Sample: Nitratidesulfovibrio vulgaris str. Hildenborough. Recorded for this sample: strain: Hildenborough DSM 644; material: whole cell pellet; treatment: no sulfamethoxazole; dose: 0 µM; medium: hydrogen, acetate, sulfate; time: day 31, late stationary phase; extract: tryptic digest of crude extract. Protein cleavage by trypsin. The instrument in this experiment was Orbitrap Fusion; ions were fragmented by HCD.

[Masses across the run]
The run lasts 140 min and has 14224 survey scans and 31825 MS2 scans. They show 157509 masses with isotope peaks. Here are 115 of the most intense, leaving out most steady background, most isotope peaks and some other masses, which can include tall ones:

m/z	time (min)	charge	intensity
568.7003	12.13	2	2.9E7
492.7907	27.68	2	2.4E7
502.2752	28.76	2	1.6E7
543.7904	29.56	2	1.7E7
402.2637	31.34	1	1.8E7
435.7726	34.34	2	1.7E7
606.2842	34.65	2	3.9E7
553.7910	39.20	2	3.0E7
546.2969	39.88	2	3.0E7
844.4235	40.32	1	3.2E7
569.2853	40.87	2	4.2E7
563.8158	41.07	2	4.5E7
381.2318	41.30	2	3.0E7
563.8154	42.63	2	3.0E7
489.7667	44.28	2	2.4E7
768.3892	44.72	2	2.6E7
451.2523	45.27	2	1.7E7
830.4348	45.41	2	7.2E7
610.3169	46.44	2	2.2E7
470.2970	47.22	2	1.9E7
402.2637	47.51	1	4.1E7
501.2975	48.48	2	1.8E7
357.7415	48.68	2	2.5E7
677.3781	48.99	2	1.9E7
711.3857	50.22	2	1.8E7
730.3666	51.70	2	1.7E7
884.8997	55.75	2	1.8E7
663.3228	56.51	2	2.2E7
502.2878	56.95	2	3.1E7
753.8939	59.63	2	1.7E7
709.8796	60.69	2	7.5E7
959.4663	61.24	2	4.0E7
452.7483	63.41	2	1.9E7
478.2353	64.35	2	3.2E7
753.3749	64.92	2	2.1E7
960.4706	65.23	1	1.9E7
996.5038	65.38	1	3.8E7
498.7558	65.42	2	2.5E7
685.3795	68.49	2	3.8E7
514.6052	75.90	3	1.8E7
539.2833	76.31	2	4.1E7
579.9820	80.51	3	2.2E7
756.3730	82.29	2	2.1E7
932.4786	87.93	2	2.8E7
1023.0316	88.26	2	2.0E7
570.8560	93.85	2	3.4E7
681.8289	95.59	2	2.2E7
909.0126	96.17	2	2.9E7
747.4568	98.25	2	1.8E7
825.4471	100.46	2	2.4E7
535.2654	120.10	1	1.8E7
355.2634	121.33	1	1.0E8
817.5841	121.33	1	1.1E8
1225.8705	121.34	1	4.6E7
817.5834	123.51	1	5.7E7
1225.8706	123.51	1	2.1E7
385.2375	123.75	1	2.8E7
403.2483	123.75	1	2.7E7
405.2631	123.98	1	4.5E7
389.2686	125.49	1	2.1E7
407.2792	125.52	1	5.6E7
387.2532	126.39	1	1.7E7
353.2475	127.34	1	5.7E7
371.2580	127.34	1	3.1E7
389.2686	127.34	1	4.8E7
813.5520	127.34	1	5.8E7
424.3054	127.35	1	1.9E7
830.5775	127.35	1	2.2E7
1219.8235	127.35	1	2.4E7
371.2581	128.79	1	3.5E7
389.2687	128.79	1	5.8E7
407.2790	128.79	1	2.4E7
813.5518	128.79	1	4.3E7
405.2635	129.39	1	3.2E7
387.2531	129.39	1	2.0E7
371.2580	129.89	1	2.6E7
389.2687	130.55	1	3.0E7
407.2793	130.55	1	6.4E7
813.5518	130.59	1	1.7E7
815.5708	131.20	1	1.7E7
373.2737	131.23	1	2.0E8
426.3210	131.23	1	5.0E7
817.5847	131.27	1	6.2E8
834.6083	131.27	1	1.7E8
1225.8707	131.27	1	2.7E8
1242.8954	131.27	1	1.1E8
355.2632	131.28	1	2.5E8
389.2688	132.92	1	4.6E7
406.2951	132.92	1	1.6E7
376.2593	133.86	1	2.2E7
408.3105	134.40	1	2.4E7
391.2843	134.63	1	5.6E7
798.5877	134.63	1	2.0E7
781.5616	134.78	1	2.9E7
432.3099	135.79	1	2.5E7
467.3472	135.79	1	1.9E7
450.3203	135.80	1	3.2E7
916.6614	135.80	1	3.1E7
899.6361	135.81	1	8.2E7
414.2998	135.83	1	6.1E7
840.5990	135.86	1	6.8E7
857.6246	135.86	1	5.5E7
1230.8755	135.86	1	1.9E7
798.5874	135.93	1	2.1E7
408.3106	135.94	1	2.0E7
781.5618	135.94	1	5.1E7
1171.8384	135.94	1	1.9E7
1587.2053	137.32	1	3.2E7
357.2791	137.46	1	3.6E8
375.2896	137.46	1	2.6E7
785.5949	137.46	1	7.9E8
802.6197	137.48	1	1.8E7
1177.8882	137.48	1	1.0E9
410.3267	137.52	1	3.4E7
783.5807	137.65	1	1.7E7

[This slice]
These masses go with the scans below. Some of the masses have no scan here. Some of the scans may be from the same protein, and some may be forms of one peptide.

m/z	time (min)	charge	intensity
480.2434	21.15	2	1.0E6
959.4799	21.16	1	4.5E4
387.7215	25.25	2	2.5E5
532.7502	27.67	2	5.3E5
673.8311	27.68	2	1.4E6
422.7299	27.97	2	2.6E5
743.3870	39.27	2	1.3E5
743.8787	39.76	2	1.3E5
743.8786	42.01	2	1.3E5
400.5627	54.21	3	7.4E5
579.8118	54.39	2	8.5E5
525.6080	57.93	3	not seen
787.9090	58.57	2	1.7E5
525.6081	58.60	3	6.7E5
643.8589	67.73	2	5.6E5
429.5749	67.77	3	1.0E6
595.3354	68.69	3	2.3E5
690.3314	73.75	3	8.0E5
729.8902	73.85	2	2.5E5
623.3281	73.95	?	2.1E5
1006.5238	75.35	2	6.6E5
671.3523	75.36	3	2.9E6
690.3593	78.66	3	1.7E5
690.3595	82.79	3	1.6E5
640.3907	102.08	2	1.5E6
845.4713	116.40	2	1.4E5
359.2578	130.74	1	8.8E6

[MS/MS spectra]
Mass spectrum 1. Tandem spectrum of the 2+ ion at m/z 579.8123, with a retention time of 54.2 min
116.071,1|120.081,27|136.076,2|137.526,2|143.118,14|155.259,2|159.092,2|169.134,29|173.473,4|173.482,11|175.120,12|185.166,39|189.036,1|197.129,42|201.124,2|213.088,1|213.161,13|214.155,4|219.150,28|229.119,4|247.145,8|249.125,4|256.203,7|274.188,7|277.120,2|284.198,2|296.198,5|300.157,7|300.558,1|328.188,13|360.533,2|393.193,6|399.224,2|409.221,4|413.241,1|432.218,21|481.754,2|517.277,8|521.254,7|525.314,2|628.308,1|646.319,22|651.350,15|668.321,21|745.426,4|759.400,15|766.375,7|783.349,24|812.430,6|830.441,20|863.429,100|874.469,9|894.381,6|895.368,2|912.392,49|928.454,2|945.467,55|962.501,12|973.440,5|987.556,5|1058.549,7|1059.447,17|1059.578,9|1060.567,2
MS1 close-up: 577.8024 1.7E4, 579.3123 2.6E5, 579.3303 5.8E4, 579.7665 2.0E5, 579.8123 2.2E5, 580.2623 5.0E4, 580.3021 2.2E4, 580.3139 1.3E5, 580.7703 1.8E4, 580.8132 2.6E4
Interpreted peaks:
- y1, 175.120
- y3, 409.221
- y5, 651.350
- y6, 766.375
- y7, 863.429
- y7^2, 432.218
- y8, 962.501
- y8^2, 481.754
- b2, 197.129
- b3, 296.198
- y8-17, 945.467
- a2, 169.134
- internal DL-28, 201.124
- internal PD, 213.088
- internal DL, 229.119
- immonium Y, 136.076
Sequence: VPVPDLEAYR
Match confidence: 90%
From: Phosphoenolpyruvate synthase (DVU_1833, Q72B07)
Probably co-isolated: VLDALENEVR, 2+, precursor 579.31. Ions: b2 213.161, y2 274.188, b3 328.188, b4 399.224, y4 517.277, y5 646.319, y6 759.400, y7 830.441, y9 1058.549

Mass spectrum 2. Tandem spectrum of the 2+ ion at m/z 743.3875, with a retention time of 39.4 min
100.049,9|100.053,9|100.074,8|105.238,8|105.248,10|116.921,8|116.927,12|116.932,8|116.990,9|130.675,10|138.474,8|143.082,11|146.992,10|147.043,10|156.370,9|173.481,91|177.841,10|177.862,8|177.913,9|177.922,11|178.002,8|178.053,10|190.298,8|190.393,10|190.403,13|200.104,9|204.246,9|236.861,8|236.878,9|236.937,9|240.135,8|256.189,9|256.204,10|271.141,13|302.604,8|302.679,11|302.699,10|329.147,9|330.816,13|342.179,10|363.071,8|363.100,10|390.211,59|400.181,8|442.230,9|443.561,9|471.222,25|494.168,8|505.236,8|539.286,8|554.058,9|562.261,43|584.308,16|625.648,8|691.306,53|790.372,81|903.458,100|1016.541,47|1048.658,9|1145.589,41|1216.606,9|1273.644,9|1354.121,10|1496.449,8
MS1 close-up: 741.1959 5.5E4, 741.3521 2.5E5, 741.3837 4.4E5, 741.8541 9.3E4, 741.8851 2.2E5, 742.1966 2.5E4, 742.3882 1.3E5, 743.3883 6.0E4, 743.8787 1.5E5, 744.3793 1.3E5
Interpreted peaks:
- y4, 390.211
- b2, 143.082
- b4, 271.141
- b5, 342.179
- b6, 471.222
- b7, 584.308
Sequence: AAAGAEIIVEGNGASR
Match confidence: 90%
From: Phosphoenolpyruvate synthase (DVU_1833, Q72B07)

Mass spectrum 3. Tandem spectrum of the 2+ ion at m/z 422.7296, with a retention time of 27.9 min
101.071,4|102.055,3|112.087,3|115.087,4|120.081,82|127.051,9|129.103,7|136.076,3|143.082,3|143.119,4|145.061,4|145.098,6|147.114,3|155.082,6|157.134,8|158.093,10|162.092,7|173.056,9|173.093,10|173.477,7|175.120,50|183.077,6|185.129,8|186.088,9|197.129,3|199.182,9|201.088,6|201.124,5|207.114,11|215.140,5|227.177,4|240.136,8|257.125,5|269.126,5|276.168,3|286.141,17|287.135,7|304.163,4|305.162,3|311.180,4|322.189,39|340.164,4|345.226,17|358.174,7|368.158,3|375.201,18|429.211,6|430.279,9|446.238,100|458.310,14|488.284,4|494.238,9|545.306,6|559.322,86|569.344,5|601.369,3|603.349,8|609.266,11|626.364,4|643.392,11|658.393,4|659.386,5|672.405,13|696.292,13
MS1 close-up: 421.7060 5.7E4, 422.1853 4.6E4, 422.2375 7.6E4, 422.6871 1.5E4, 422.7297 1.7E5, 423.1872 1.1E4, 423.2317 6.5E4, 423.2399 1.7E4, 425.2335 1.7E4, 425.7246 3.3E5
Interpreted peaks:
- y1, 175.120
- y2, 304.163
- y3, 375.201
- y4, 446.238
- y5, 559.322
- y6, 672.405
- b2, 173.056
- b3, 286.141
- y1-17, 158.093
- y2-17, 287.135
- y3-17, 358.174
- y4-17, 429.211
- a2, 145.061
- internal AA-28, 115.087
- internal AA, 143.082
- internal LA-28, 157.134
- internal AE-28, 173.093
- internal AE-18, 183.077
- internal LA, 185.129
- internal IL-28, 199.182
- internal AE, 201.088
- internal IL, 227.177
- immonium E, 102.055
- immonium R-17, 112.087
Sequence: GDILAAER
Match confidence: 95%
From: Phosphoenolpyruvate synthase (DVU_1833, Q72B07)

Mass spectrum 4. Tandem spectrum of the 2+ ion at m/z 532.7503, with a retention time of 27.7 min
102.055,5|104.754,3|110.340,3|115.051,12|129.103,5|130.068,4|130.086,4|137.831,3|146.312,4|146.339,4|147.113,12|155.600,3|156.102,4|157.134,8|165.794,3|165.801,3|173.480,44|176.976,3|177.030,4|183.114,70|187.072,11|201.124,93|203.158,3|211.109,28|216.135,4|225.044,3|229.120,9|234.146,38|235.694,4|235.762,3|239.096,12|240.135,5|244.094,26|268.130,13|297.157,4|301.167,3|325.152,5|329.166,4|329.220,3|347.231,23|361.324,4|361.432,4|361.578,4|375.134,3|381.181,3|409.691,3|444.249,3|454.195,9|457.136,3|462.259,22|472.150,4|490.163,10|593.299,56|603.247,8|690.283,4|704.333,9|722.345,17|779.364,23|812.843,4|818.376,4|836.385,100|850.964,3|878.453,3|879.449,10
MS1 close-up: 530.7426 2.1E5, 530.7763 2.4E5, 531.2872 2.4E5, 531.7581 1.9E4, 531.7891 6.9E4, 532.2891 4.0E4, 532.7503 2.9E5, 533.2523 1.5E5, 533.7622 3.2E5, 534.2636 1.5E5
Interpreted peaks:
- y1, 147.113
- y2, 234.146
- y3, 347.231
- y4, 462.259
- y5, 593.299
- y5^2, 297.157
- y6, 722.345
- y7, 779.364
- y8, 836.385
- b2, 229.120
- b6, 603.247
- y1-18, 129.103
- y1-17, 130.086
- y2-18, 216.135
- y3-18, 329.220
- y4-18, 444.249
- y6-18, 704.333
- y7-18^2, 381.181
- y8-18, 818.376
- y8-18^2, 409.691
- b2-18, 211.109
- b3-18, 268.130
- b4-18, 325.152
- b5-18, 454.195
- a1, 102.055
- a2, 201.124
- internal GG, 115.051
- internal GE, 187.072
- internal GGE, 244.094
- internal GGEM, 375.134
Sequence: EVGGEMDLSK
Match confidence: 99%
From: Phosphoenolpyruvate synthase (DVU_1833, Q72B07)

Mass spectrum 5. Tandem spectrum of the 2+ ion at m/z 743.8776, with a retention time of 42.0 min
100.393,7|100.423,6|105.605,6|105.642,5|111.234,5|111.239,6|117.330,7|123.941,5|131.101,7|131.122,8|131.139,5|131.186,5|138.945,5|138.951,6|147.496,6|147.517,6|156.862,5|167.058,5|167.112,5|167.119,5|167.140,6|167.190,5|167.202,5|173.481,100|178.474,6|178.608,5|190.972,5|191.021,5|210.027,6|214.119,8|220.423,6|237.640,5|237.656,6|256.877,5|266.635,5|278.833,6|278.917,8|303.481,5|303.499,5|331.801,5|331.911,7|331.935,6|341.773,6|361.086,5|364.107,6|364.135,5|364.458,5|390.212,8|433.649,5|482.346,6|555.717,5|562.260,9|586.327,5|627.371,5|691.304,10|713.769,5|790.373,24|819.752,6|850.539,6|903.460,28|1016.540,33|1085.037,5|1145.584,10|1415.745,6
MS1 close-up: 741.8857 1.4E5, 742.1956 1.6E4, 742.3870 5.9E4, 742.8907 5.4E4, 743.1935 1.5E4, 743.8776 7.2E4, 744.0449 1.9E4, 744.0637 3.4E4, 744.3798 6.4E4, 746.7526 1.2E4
Interpreted peaks:
- y4, 390.212
- y6, 562.260
- y7, 691.304
- y8, 790.373
- y9, 903.460
- y10, 1016.540
- y11, 1145.584
- b3, 214.119
Sequence: AAAGAEIIVEGN[Deamidated]GASR
Match confidence: 95%
From: Phosphoenolpyruvate synthase (DVU_1833, Q72B07)

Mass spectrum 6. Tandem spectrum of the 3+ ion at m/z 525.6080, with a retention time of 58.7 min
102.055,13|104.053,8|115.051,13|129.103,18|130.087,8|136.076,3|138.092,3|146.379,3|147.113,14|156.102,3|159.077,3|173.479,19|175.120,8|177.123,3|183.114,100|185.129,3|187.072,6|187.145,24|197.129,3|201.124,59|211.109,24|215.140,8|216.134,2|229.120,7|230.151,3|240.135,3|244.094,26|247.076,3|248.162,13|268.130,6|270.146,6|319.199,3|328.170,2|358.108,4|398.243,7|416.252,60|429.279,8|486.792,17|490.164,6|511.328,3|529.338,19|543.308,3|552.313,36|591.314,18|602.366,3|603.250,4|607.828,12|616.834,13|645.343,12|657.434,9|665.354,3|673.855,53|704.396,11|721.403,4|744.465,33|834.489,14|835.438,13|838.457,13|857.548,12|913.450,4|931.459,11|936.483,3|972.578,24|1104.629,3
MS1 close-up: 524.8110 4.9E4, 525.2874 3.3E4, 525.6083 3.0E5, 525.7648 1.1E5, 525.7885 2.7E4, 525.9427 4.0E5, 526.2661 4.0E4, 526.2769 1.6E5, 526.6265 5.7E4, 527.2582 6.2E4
Against scan 4, the neutral mass is about 510.32 Da heavier. Shared peaks include scan 4's b2, b6 and y1. Shifted by that mass, divided by the ion's charge: that scan's y2 to 744.465 (y7 here), y3 to 857.548 (y8 here), y4 to 972.578 (y9 here), y5^2 to 552.313 (y10^2 here).
Interpreted peaks:
- y1, 147.113
- y2, 248.162
- y3, 319.199
- y4, 416.252
- y5, 529.338
- y6, 657.434
- y7, 744.465
- y8, 857.548
- y8^2, 429.279
- y9, 972.578
- y9^2, 486.792
- y10^2, 552.313
- y11^2, 616.834
- y12^2, 645.343
- y13^2, 673.855
- b2, 229.120
- b6, 603.250
- y1-18, 129.103
- y1-17, 130.087
- y2-18, 230.151
- y4-18, 398.243
- y5-18, 511.328
- y10-18^2, 543.308
- y11-18^2, 607.828
- b2-18, 211.109
- b3-18, 268.130
- a1, 102.055
- a2, 201.124
- internal GG, 115.051
- internal GE-28, 159.077
- internal GE, 187.072
- internal SK, 216.134
- internal GGE, 244.094
- internal MD, 247.076
- internal PAT, 270.146
- immonium M, 104.053
Sequence: EVGGEMDLSKLPATK
Match confidence: 99%
From: Phosphoenolpyruvate synthase (DVU_1833, Q72B07)

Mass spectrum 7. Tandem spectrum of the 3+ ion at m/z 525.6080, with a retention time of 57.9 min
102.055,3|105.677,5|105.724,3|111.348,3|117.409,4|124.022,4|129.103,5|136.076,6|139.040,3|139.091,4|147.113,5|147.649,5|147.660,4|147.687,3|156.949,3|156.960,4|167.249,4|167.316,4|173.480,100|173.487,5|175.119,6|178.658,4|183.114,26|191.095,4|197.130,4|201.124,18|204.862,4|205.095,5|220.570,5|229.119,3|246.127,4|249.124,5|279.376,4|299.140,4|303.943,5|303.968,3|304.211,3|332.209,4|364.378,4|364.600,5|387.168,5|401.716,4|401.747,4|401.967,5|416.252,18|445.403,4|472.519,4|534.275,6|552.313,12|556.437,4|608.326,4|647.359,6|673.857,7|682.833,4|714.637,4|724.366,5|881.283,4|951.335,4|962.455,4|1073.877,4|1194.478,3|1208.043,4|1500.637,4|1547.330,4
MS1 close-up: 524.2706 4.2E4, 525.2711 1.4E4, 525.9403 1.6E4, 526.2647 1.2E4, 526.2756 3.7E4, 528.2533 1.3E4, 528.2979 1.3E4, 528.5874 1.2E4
Same precursor as scan 6. The peaks in common include that scan's b2, y1, y4, y10^2 and y13^2.
Interpreted peaks:
- y1, 147.113
- y4, 416.252
- y10^2, 552.313
- y13^2, 673.857
- b2, 229.119
- y1-18, 129.103
- y11-17^2, 608.326
- a1, 102.055
- a2, 201.124
Sequence: EVGGEMDLSKLPATK
Match confidence: 90%
From: Phosphoenolpyruvate synthase (DVU_1833, Q72B07)

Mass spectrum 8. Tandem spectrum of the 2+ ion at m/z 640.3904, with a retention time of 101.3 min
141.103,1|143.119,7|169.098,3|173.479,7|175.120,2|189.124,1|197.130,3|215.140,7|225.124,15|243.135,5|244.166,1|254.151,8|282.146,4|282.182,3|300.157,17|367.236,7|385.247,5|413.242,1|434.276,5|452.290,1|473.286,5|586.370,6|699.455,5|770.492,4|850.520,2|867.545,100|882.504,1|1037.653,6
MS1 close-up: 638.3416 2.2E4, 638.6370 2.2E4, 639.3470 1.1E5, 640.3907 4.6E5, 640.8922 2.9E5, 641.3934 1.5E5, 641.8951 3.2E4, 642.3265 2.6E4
Interpreted peaks:
- y1, 175.120
- y4, 473.286
- y5, 586.370
- y6, 699.455
- y7, 770.492
- y8, 867.545
- y8^2, 434.276
- y10, 1037.653
- b2, 243.135
- b3, 300.157
- b4, 413.242
- y8-17, 850.520
- b2-18, 225.124
- b3-18, 282.146
- a2, 215.140
- a4, 385.247
- internal PA-28, 141.103
- internal PA, 169.098
- internal IPA, 282.182
- internal PAIIG, 452.290
Sequence: ELGIPAIIGIQR
Match confidence: 99%
From: Phosphoenolpyruvate synthase (DVU_1833, Q72B07)

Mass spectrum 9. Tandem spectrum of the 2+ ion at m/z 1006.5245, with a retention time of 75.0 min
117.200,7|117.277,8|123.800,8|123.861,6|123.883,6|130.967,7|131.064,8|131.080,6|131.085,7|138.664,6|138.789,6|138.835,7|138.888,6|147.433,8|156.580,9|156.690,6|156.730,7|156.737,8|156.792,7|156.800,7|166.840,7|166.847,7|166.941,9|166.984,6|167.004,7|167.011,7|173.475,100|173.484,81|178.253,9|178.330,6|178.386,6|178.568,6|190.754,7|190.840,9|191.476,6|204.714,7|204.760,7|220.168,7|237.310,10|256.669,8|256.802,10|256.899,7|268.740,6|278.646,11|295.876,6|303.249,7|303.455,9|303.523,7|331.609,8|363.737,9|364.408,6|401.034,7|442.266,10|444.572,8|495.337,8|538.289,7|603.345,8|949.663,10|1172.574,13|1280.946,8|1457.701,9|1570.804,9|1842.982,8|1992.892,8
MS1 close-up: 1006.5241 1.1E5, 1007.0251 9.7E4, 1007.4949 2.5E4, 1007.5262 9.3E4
Interpreted peaks:
- y12, 1172.574
- y15, 1457.701
- y16, 1570.804
- b5, 442.266
Sequence: VASAILADVGGDTSHAAITSR
Match confidence: 60%
Next best: other, 40%
From: Phosphoenolpyruvate synthase (DVU_1833, Q72B07), if the peptide is right

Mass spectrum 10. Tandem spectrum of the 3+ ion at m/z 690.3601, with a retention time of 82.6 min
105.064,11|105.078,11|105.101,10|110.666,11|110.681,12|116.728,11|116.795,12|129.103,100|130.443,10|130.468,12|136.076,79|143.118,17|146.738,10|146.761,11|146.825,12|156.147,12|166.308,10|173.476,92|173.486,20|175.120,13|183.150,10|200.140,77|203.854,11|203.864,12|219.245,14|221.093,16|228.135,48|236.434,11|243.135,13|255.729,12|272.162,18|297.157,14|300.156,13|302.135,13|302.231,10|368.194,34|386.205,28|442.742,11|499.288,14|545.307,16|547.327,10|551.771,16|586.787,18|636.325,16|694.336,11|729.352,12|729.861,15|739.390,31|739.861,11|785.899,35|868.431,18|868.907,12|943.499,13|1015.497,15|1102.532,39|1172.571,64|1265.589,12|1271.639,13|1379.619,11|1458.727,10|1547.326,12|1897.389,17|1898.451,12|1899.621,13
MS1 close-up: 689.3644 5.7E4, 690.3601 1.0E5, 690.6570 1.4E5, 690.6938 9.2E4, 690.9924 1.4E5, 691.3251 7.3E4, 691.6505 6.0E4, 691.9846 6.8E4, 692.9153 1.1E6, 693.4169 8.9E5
Interpreted peaks:
- y1, 175.120
- y5, 547.327
- y9, 943.499
- y12, 1172.571
- y12^2, 586.787
- y13, 1271.639
- y13^2, 636.325
- y15^2, 729.352
- y16^2, 785.899
- b2, 228.135
- b4, 386.205
- b5, 499.288
- b3-18, 297.157
- b4-18, 368.194
- a1, 129.103
- a2, 200.140
- internal SAI, 272.162
- internal LAD, 300.156
- y15^2+i, 729.861
Sequence: [Carbamidomethyl]-VASAILADVGGDTSHAAITSR
Match confidence: 35%
Next best: other, 65%
From: Phosphoenolpyruvate synthase (DVU_1833, Q72B07), if the peptide is right

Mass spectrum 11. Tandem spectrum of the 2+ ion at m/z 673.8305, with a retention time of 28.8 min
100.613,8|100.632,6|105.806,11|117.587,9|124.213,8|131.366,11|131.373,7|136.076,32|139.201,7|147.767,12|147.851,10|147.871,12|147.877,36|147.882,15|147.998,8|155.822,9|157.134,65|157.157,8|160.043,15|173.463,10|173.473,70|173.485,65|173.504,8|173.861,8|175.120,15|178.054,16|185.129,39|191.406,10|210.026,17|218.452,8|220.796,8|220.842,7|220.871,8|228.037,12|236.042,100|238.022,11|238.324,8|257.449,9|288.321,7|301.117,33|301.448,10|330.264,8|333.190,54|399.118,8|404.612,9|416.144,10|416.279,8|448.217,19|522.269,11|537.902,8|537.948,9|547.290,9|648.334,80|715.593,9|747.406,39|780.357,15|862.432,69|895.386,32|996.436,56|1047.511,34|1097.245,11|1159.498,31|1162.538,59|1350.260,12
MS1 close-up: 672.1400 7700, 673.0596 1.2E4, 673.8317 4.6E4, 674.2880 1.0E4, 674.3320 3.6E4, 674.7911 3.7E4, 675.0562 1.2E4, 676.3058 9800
Interpreted peaks:
- y1, 175.120
- y3, 333.190
- y4, 448.217
- y5, 547.290
- y6, 648.334
- y7, 747.406
- y8, 862.432
- y10, 1047.511
- y11, 1162.538
- b2, 185.129
- a2, 157.134
- internal DGQ, 301.117
- internal DGQD, 416.144
Sequence: ALDGQDVTVDGTR
Match confidence: 99%
From: Phosphoenolpyruvate synthase (DVU_1833, Q72B07)
Probably co-isolated: STYTDEEFEAR, 2+, precursor 674.29. Ions: y4 522.269, y6 780.357, y7 895.386, y8 996.436, y9 1159.498

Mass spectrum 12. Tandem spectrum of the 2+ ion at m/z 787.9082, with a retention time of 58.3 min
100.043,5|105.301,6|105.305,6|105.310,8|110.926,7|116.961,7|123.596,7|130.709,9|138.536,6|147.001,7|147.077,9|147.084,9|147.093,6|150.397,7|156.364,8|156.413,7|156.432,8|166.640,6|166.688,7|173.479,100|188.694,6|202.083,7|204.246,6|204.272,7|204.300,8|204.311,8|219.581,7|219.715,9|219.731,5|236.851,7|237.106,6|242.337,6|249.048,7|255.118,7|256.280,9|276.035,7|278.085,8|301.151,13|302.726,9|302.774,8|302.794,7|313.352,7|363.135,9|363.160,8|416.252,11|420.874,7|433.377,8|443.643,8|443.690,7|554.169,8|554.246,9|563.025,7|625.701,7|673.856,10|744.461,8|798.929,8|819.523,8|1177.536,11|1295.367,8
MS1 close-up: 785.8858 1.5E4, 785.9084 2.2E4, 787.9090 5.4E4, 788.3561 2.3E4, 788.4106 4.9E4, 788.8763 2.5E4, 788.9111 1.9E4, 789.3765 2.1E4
Same neutral mass as scan 6, in a different charge state and at about the same time. The peaks in common include that scan's y4, y7 and y13^2.
Interpreted peaks:
- y4, 416.252
- y7, 744.461
- y13^2, 673.856
Sequence: EVGGEMDLSKLPATK
Match confidence: 60%
Next best: other, 40%
From: Phosphoenolpyruvate synthase (DVU_1833, Q72B07), if the peptide is right

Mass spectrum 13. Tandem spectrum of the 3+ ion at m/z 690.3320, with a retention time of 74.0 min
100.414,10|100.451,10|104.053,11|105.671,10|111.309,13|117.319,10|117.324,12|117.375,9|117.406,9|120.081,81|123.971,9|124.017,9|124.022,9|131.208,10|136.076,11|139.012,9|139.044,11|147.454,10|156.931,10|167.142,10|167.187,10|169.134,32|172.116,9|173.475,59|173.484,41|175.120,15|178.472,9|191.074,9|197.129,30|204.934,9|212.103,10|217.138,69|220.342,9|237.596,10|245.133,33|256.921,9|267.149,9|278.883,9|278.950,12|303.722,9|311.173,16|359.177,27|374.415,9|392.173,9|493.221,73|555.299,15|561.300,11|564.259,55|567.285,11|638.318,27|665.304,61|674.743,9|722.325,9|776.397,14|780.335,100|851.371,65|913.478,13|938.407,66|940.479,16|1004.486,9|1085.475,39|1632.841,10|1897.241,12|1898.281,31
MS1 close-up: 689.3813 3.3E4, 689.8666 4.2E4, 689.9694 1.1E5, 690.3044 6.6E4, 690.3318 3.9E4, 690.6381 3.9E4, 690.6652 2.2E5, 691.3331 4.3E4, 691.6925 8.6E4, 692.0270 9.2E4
Interpreted peaks:
- y1, 175.120
- y3, 392.173
- y4, 493.221
- y5, 564.259
- y6, 665.304
- y7, 780.335
- y8, 851.371
- y9, 938.407
- y10, 1085.475
- b2, 245.133
- b3, 359.177
- b5, 555.299
- b9, 913.478
- a2, 217.138
- internal PV-28, 169.134
- internal PV, 197.129
- internal NP, 212.103
- internal NPV, 311.173
- immonium M, 104.053
- immonium F, 120.081
Sequence: MINPVISGTAFSADTATGC[Carbamidomethyl]R
Match confidence: 99%
From: Phosphoenolpyruvate synthase (DVU_1833, Q72B07)

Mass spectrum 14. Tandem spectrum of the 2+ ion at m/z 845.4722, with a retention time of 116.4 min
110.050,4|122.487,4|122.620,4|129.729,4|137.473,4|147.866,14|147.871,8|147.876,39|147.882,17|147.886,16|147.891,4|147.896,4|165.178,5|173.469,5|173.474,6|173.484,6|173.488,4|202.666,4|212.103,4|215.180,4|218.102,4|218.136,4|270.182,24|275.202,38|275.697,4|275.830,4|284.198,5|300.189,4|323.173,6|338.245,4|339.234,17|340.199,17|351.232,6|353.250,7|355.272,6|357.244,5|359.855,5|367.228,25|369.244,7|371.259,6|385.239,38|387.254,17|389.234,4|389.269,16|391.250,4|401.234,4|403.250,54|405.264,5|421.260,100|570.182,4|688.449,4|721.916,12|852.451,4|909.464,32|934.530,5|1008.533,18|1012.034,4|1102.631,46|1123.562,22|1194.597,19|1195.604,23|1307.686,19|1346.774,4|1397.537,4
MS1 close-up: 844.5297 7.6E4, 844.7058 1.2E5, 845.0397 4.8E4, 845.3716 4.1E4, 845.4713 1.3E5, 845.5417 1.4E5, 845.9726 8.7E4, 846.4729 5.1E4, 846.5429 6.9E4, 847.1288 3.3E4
Interpreted peaks:
- y8, 909.464
- y9, 1008.533
- y10, 1123.562
- y11, 1194.597
- y12, 1307.686
- b3, 270.182
- y11+i, 1195.604
Sequence: VGLILADVGQAMFLSR
Match confidence: 90%
From: Phosphoenolpyruvate synthase (DVU_1833, Q72B07)

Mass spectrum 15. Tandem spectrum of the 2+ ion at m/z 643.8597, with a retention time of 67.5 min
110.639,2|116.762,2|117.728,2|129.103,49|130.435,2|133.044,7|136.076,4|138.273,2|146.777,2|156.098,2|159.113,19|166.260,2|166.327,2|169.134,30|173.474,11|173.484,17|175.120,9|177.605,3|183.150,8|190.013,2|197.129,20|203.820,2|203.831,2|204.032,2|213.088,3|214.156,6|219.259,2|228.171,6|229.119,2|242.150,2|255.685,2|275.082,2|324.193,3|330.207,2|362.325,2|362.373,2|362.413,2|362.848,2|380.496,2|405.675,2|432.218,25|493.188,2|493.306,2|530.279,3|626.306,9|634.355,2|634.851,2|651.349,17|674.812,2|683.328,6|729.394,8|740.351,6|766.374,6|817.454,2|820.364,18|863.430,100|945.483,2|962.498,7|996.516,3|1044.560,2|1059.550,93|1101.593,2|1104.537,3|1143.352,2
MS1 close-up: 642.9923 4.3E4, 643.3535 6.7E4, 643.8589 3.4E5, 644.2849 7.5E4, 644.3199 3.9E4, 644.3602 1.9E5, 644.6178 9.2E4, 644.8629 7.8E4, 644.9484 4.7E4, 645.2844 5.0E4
Compared with scan 1, the neutral mass is about 128.09 Da heavier. Shared peaks include that scan's y1, y5, y6, y7, y7^2 and y8.
Interpreted peaks:
- y1, 175.120
- y5, 651.349
- y6, 766.374
- y7, 863.430
- y7^2, 432.218
- y8, 962.498
- y9, 1059.550
- y9^2, 530.279
- b2, 228.171
- parent-18^2, 634.851
- internal VP-28, 169.134
- internal VP, 197.129
- internal PD, 213.088
- internal DL, 229.119
- immonium Y, 136.076
Sequence: KVPVPDLEAYR
Match confidence: 99%
From: Phosphoenolpyruvate synthase (DVU_1833, Q72B07)

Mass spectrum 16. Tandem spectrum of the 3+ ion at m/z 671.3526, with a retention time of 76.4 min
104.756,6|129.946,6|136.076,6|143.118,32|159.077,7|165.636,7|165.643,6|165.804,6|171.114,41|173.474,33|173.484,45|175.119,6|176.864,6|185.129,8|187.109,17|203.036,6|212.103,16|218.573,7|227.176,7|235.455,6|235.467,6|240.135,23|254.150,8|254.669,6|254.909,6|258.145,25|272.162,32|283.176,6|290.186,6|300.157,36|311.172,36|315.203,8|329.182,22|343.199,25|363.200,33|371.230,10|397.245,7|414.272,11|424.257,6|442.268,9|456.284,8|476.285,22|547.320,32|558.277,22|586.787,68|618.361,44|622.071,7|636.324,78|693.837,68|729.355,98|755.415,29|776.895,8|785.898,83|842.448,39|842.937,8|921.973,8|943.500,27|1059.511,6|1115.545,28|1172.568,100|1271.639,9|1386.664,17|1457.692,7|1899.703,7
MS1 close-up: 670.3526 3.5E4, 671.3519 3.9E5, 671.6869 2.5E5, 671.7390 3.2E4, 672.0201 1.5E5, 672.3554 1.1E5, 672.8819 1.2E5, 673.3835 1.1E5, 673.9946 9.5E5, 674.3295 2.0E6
Interpreted peaks:
- y1, 175.119
- y3, 363.200
- y4, 476.285
- y5, 547.320
- y6, 618.361
- y7, 755.415
- y8, 842.448
- y9, 943.500
- y11, 1115.545
- y11^2, 558.277
- y12, 1172.568
- y12^2, 586.787
- y13, 1271.639
- y13^2, 636.324
- y14, 1386.664
- y14^2, 693.837
- y15, 1457.692
- y15^2, 729.355
- y16^2, 785.898
- b2, 171.114
- b3, 258.145
- b4, 329.182
- b5, 442.268
- y16-18^2, 776.895
- b3-18, 240.135
- b4-18, 311.172
- b5-18, 424.257
- a2, 143.118
- a5, 414.272
- internal AS, 159.077
- internal AI, 185.129
- internal IL, 227.176
- internal SAI-18, 254.150
- internal SAI, 272.162
- internal LAD, 300.157
- internal ASAI, 343.199
Sequence: VASAILADVGGDTSHAAITSR
Match confidence: 99%
From: Phosphoenolpyruvate synthase (DVU_1833, Q72B07)

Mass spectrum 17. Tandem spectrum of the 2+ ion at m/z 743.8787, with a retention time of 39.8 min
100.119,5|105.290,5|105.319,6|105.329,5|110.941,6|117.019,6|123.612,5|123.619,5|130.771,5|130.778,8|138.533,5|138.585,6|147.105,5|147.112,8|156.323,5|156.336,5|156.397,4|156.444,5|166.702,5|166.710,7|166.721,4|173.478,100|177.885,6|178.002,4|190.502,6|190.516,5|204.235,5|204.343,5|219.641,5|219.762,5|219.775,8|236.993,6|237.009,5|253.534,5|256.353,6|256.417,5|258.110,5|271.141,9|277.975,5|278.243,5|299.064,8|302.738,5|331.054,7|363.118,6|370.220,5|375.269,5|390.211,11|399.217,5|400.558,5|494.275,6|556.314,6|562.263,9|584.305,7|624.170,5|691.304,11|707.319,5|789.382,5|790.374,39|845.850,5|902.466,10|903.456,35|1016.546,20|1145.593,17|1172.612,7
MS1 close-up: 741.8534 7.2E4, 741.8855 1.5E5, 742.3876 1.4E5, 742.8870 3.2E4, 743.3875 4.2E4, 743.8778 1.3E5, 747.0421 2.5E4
The same precursor as scan 5, but 2 min earlier. Shared peaks include that scan's y4, y6, y7, y8, y9, y10 and y11.
Interpreted peaks:
- y4, 390.211
- y6, 562.263
- y7, 691.304
- y8, 790.374
- y9, 903.456
- y10, 1016.546
- y11, 1145.593
- b4, 271.141
- b7, 584.305
- a7, 556.314
- internal GAE, 258.110
Sequence: AAAGAEIIVEGN[Deamidated]GASR
Match confidence: 95%
From: Phosphoenolpyruvate synthase (DVU_1833, Q72B07)

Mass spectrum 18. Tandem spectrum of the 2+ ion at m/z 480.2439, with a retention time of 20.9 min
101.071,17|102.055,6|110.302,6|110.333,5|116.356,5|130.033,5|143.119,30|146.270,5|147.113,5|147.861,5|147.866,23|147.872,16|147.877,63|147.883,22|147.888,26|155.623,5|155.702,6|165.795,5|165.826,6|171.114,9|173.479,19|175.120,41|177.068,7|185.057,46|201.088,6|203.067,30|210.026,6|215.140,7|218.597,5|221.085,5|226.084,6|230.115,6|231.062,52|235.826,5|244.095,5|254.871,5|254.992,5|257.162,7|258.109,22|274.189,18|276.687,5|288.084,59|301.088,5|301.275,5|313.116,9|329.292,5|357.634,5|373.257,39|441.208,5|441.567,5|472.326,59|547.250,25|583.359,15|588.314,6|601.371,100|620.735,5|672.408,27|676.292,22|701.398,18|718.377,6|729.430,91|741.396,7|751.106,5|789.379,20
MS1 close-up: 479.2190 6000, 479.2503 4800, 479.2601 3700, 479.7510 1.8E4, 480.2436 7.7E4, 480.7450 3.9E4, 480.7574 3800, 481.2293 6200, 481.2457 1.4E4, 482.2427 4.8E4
Interpreted peaks:
- y1, 175.120
- y2, 274.189
- y3, 373.257
- y4, 472.326
- y5, 601.371
- y6, 672.408
- y7, 729.430
- b2, 231.062
- b3, 288.084
- y2-17, 257.162
- y5-18, 583.359
- a2, 203.067
- internal AE, 201.088
- internal DGA, 244.095
- internal GAE, 258.109
- immonium E, 102.055
Sequence: DDGAEVVVR
Match confidence: 99%
From: Phosphoenolpyruvate synthase (DVU_1833, Q72B07)

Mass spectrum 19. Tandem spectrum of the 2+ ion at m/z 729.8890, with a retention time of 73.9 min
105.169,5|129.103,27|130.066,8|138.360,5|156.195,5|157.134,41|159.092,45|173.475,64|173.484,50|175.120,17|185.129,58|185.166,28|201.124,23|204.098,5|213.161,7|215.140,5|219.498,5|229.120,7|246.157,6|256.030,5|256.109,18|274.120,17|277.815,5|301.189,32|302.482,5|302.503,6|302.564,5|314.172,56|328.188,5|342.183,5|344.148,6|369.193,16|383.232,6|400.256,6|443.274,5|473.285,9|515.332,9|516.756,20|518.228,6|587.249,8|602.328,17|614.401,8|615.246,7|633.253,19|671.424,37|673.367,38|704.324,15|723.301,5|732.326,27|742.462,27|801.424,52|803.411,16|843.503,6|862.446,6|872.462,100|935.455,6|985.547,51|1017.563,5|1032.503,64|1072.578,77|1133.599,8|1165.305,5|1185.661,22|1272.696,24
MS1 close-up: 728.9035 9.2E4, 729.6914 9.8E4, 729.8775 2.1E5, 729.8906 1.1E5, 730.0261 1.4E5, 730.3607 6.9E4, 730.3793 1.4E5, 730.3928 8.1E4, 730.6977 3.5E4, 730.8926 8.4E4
Interpreted peaks:
- y1, 175.120
- y2, 246.157
- y4, 473.285
- y5, 602.328
- y6, 673.367
- y7, 801.424
- y8, 872.462
- y9, 985.547
- y10, 1072.578
- y11, 1185.661
- y12, 1272.696
- b2, 274.120
- b2-18, 256.109
- b3-18, 369.193
- immonium W, 159.092
Sequence: WSLSLAQAEQVAR
Match confidence: 99%
From: Phosphoenolpyruvate synthase (DVU_1833, Q72B07)
Probably co-isolated: ALELPGFTDDVPGK, 2+, precursor 729.88. Ions: b2 185.129, y3 301.189, b3 314.172, y4 400.256, y9 935.455, y10 1032.503

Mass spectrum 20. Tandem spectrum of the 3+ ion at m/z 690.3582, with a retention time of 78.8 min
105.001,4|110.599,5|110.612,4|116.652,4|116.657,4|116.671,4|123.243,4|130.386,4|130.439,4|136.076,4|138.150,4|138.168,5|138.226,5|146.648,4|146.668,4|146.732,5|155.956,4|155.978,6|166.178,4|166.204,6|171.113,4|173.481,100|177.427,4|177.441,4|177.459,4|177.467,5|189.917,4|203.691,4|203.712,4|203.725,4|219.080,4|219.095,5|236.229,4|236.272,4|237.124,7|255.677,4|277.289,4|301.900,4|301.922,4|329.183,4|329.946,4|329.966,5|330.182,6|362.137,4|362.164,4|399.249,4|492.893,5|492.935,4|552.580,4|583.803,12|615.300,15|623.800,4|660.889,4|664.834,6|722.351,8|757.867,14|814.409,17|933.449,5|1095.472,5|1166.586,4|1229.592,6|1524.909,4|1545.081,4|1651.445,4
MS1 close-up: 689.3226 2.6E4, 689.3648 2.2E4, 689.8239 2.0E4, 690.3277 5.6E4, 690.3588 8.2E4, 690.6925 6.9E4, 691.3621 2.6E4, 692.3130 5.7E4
Interpreted peaks:
- y12, 1229.592
- y12^2, 615.300
- y13^2, 664.834
- y14^2, 722.351
- y15^2, 757.867
- y16^2, 814.409
- b2, 171.113
- b4, 329.183
Sequence: VASAILADVGGDTSH[Carbamidomethyl]AAITSR
Match confidence: 30%
Next best: VASAILADVGGD[Carbamidomethyl]TSHAAITSR, 5%; other, 65%
From: Phosphoenolpyruvate synthase (DVU_1833, Q72B07), if the peptide is right

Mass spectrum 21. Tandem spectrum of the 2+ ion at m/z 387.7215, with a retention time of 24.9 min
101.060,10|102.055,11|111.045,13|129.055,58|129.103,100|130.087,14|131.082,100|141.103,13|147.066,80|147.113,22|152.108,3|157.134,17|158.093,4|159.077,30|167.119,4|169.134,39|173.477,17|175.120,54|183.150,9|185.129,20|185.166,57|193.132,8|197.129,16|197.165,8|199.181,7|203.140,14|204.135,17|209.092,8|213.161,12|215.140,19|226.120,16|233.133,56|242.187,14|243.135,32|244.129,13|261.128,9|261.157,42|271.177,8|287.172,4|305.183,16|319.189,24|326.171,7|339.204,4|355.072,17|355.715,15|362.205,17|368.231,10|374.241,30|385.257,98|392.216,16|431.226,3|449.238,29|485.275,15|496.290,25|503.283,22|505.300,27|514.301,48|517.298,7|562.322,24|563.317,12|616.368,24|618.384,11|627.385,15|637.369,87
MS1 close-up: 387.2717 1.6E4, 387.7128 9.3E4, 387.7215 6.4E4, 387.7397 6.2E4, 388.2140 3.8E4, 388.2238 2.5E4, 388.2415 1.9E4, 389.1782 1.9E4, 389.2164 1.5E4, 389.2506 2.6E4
Interpreted peaks:
- y1, 147.113
- y2, 261.157
- y3, 374.241
- y4, 503.283
- y5, 616.368
- b2, 159.077
- y1-18, 129.103
- y1-17, 130.087
- y2-17, 244.129
- y4-18, 485.275
- a2, 131.082
- immonium E, 102.055
Sequence: SALELNK
Match confidence: 85%
Next best: other, 15%
From: Phosphoenolpyruvate synthase (DVU_1833, Q72B07)

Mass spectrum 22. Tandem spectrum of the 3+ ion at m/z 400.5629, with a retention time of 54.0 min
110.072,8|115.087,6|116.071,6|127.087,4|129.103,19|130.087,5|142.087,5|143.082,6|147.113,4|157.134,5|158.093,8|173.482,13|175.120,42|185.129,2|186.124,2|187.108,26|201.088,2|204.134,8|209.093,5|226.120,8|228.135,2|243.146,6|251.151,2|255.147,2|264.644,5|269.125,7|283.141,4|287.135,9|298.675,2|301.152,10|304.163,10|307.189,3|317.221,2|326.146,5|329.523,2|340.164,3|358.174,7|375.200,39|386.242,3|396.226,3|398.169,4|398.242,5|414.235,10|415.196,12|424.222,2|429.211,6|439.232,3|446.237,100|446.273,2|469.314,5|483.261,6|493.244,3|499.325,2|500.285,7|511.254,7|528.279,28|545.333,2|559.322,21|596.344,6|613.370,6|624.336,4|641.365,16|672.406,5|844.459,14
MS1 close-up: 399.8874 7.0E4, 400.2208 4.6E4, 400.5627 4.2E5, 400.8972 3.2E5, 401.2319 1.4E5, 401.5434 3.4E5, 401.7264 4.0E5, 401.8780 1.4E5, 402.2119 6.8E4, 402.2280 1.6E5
Compared with scan 3, the neutral mass is about 355.22 Da heavier. Recurring here: scan 3's y1, y2, y3, y4, y5 and y6. Moved by the same mass: that scan's b2 to 528.279 (b5 here), b3 to 641.365 (b6 here).
Interpreted peaks:
- y1, 175.120
- y2, 304.163
- y3, 375.200
- y4, 446.237
- y5, 559.322
- y6, 672.406
- y8, 844.459
- b2, 228.135
- b5, 528.279
- b5^2, 264.644
- b6, 641.365
- y1-17, 158.093
- y2-17, 287.135
- y3-17, 358.174
- y4-17, 429.211
- b4-17, 396.226
- b5-17, 511.254
- b6-17, 624.336
- a5, 500.285
- a6, 613.370
- internal AA-28, 115.087
- internal AA, 143.082
- internal LA-28, 157.134
- internal LA, 185.129
- internal KG, 186.124
- internal AE, 201.088
- internal NK, 243.146
- internal KGD, 301.152
- internal KGDI, 414.235
- internal NKGD, 415.196
Sequence: INKGDILAAER
Match confidence: 99%
From: Phosphoenolpyruvate synthase (DVU_1833, Q72B07)

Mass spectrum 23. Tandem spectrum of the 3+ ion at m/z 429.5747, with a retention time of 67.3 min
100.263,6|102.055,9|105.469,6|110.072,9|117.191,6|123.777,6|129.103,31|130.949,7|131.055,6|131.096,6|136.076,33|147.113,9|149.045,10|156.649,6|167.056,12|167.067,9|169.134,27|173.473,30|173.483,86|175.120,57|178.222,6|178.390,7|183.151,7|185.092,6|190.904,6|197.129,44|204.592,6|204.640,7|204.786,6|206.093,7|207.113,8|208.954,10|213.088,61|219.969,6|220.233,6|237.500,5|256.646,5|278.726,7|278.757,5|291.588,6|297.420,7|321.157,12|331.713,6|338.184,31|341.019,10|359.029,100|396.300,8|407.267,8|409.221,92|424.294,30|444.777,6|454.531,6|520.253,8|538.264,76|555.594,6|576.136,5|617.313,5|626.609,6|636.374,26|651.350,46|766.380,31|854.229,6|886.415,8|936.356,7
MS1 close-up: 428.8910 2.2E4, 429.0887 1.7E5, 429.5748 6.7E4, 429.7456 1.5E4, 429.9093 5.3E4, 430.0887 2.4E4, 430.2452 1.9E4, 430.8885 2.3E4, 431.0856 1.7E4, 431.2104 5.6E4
The same neutral mass as scan 15, at another charge and at about the same time. Recurring here: that scan's y1, y5 and y6.
Interpreted peaks:
- y1, 175.120
- y2, 338.184
- y3, 409.221
- y4, 538.264
- y5, 651.350
- y6, 766.380
- b4, 424.294
- b6, 636.374
- y2-17, 321.157
- y4-18, 520.253
- b4-17, 407.267
- a4, 396.300
- immonium E, 102.055
- immonium Y, 136.076
Sequence: KVPVPDLEAYR
Match confidence: 99%
From: Phosphoenolpyruvate synthase (DVU_1833, Q72B07)

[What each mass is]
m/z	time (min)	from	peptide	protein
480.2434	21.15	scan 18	DDGAEVVVR	Phosphoenolpyruvate synthase (Q72B07)
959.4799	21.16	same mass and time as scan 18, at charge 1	DDGAEVVVR	Phosphoenolpyruvate synthase (Q72B07)
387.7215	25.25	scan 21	SALELNK	Phosphoenolpyruvate synthase (Q72B07)
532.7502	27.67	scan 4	EVGGEMDLSK	Phosphoenolpyruvate synthase (Q72B07)
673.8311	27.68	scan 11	ALDGQDVTVDGTR	Phosphoenolpyruvate synthase (Q72B07)
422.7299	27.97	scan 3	GDILAAER	Phosphoenolpyruvate synthase (Q72B07)
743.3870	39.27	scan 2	AAAGAEIIVEGNGASR	Phosphoenolpyruvate synthase (Q72B07)
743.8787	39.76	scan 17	AAAGAEIIVEGN[Deamidated]GASR	Phosphoenolpyruvate synthase (Q72B07)
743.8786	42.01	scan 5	AAAGAEIIVEGN[Deamidated]GASR	Phosphoenolpyruvate synthase (Q72B07)
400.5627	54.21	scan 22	INKGDILAAER	Phosphoenolpyruvate synthase (Q72B07)
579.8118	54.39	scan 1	VPVPDLEAYR	Phosphoenolpyruvate synthase (Q72B07)
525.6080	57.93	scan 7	EVGGEMDLSKLPATK	Phosphoenolpyruvate synthase (Q72B07)
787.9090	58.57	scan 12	EVGGEMDLSKLPATK (uncertain)	Phosphoenolpyruvate synthase (Q72B07), if the peptide is right
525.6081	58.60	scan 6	EVGGEMDLSKLPATK	Phosphoenolpyruvate synthase (Q72B07)
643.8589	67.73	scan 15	KVPVPDLEAYR	Phosphoenolpyruvate synthase (Q72B07)
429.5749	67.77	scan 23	KVPVPDLEAYR	Phosphoenolpyruvate synthase (Q72B07)
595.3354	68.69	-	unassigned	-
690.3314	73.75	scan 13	MINPVISGTAFSADTATGC[Carbamidomethyl]R	Phosphoenolpyruvate synthase (Q72B07)
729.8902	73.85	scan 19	WSLSLAQAEQVAR	Phosphoenolpyruvate synthase (Q72B07)
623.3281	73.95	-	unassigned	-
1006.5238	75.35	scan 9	VASAILADVGGDTSHAAITSR (uncertain)	Phosphoenolpyruvate synthase (Q72B07), if the peptide is right
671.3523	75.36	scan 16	VASAILADVGGDTSHAAITSR	Phosphoenolpyruvate synthase (Q72B07)
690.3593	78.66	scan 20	VASAILADVGGDTSH[Carbamidomethyl]AAITSR (only a guess)	Phosphoenolpyruvate synthase (Q72B07), if the peptide is right
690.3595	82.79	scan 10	[Carbamidomethyl]-VASAILADVGGDTSHAAITSR (only a guess)	Phosphoenolpyruvate synthase (Q72B07), if the peptide is right
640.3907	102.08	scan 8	ELGIPAIIGIQR	Phosphoenolpyruvate synthase (Q72B07)
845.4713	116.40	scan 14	VGLILADVGQAMFLSR	Phosphoenolpyruvate synthase (Q72B07)
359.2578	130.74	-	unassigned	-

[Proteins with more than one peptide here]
- Scans 1, 2, 3, 4, 5, 6, 7, 8, 11, 13, 14, 15, 16, 17, 18, 19, 21, 22 and 23: 15 peptides of Phosphoenolpyruvate synthase (DVU_1833, Q72B07). These scans cover residues 294-313, 349-357, 376-399, 458-473, 485-502, 513-545, 551-563, 575-589 and 592-607 of its 1191 residues. Scans 9, 10, 12 and 20 may belong here too.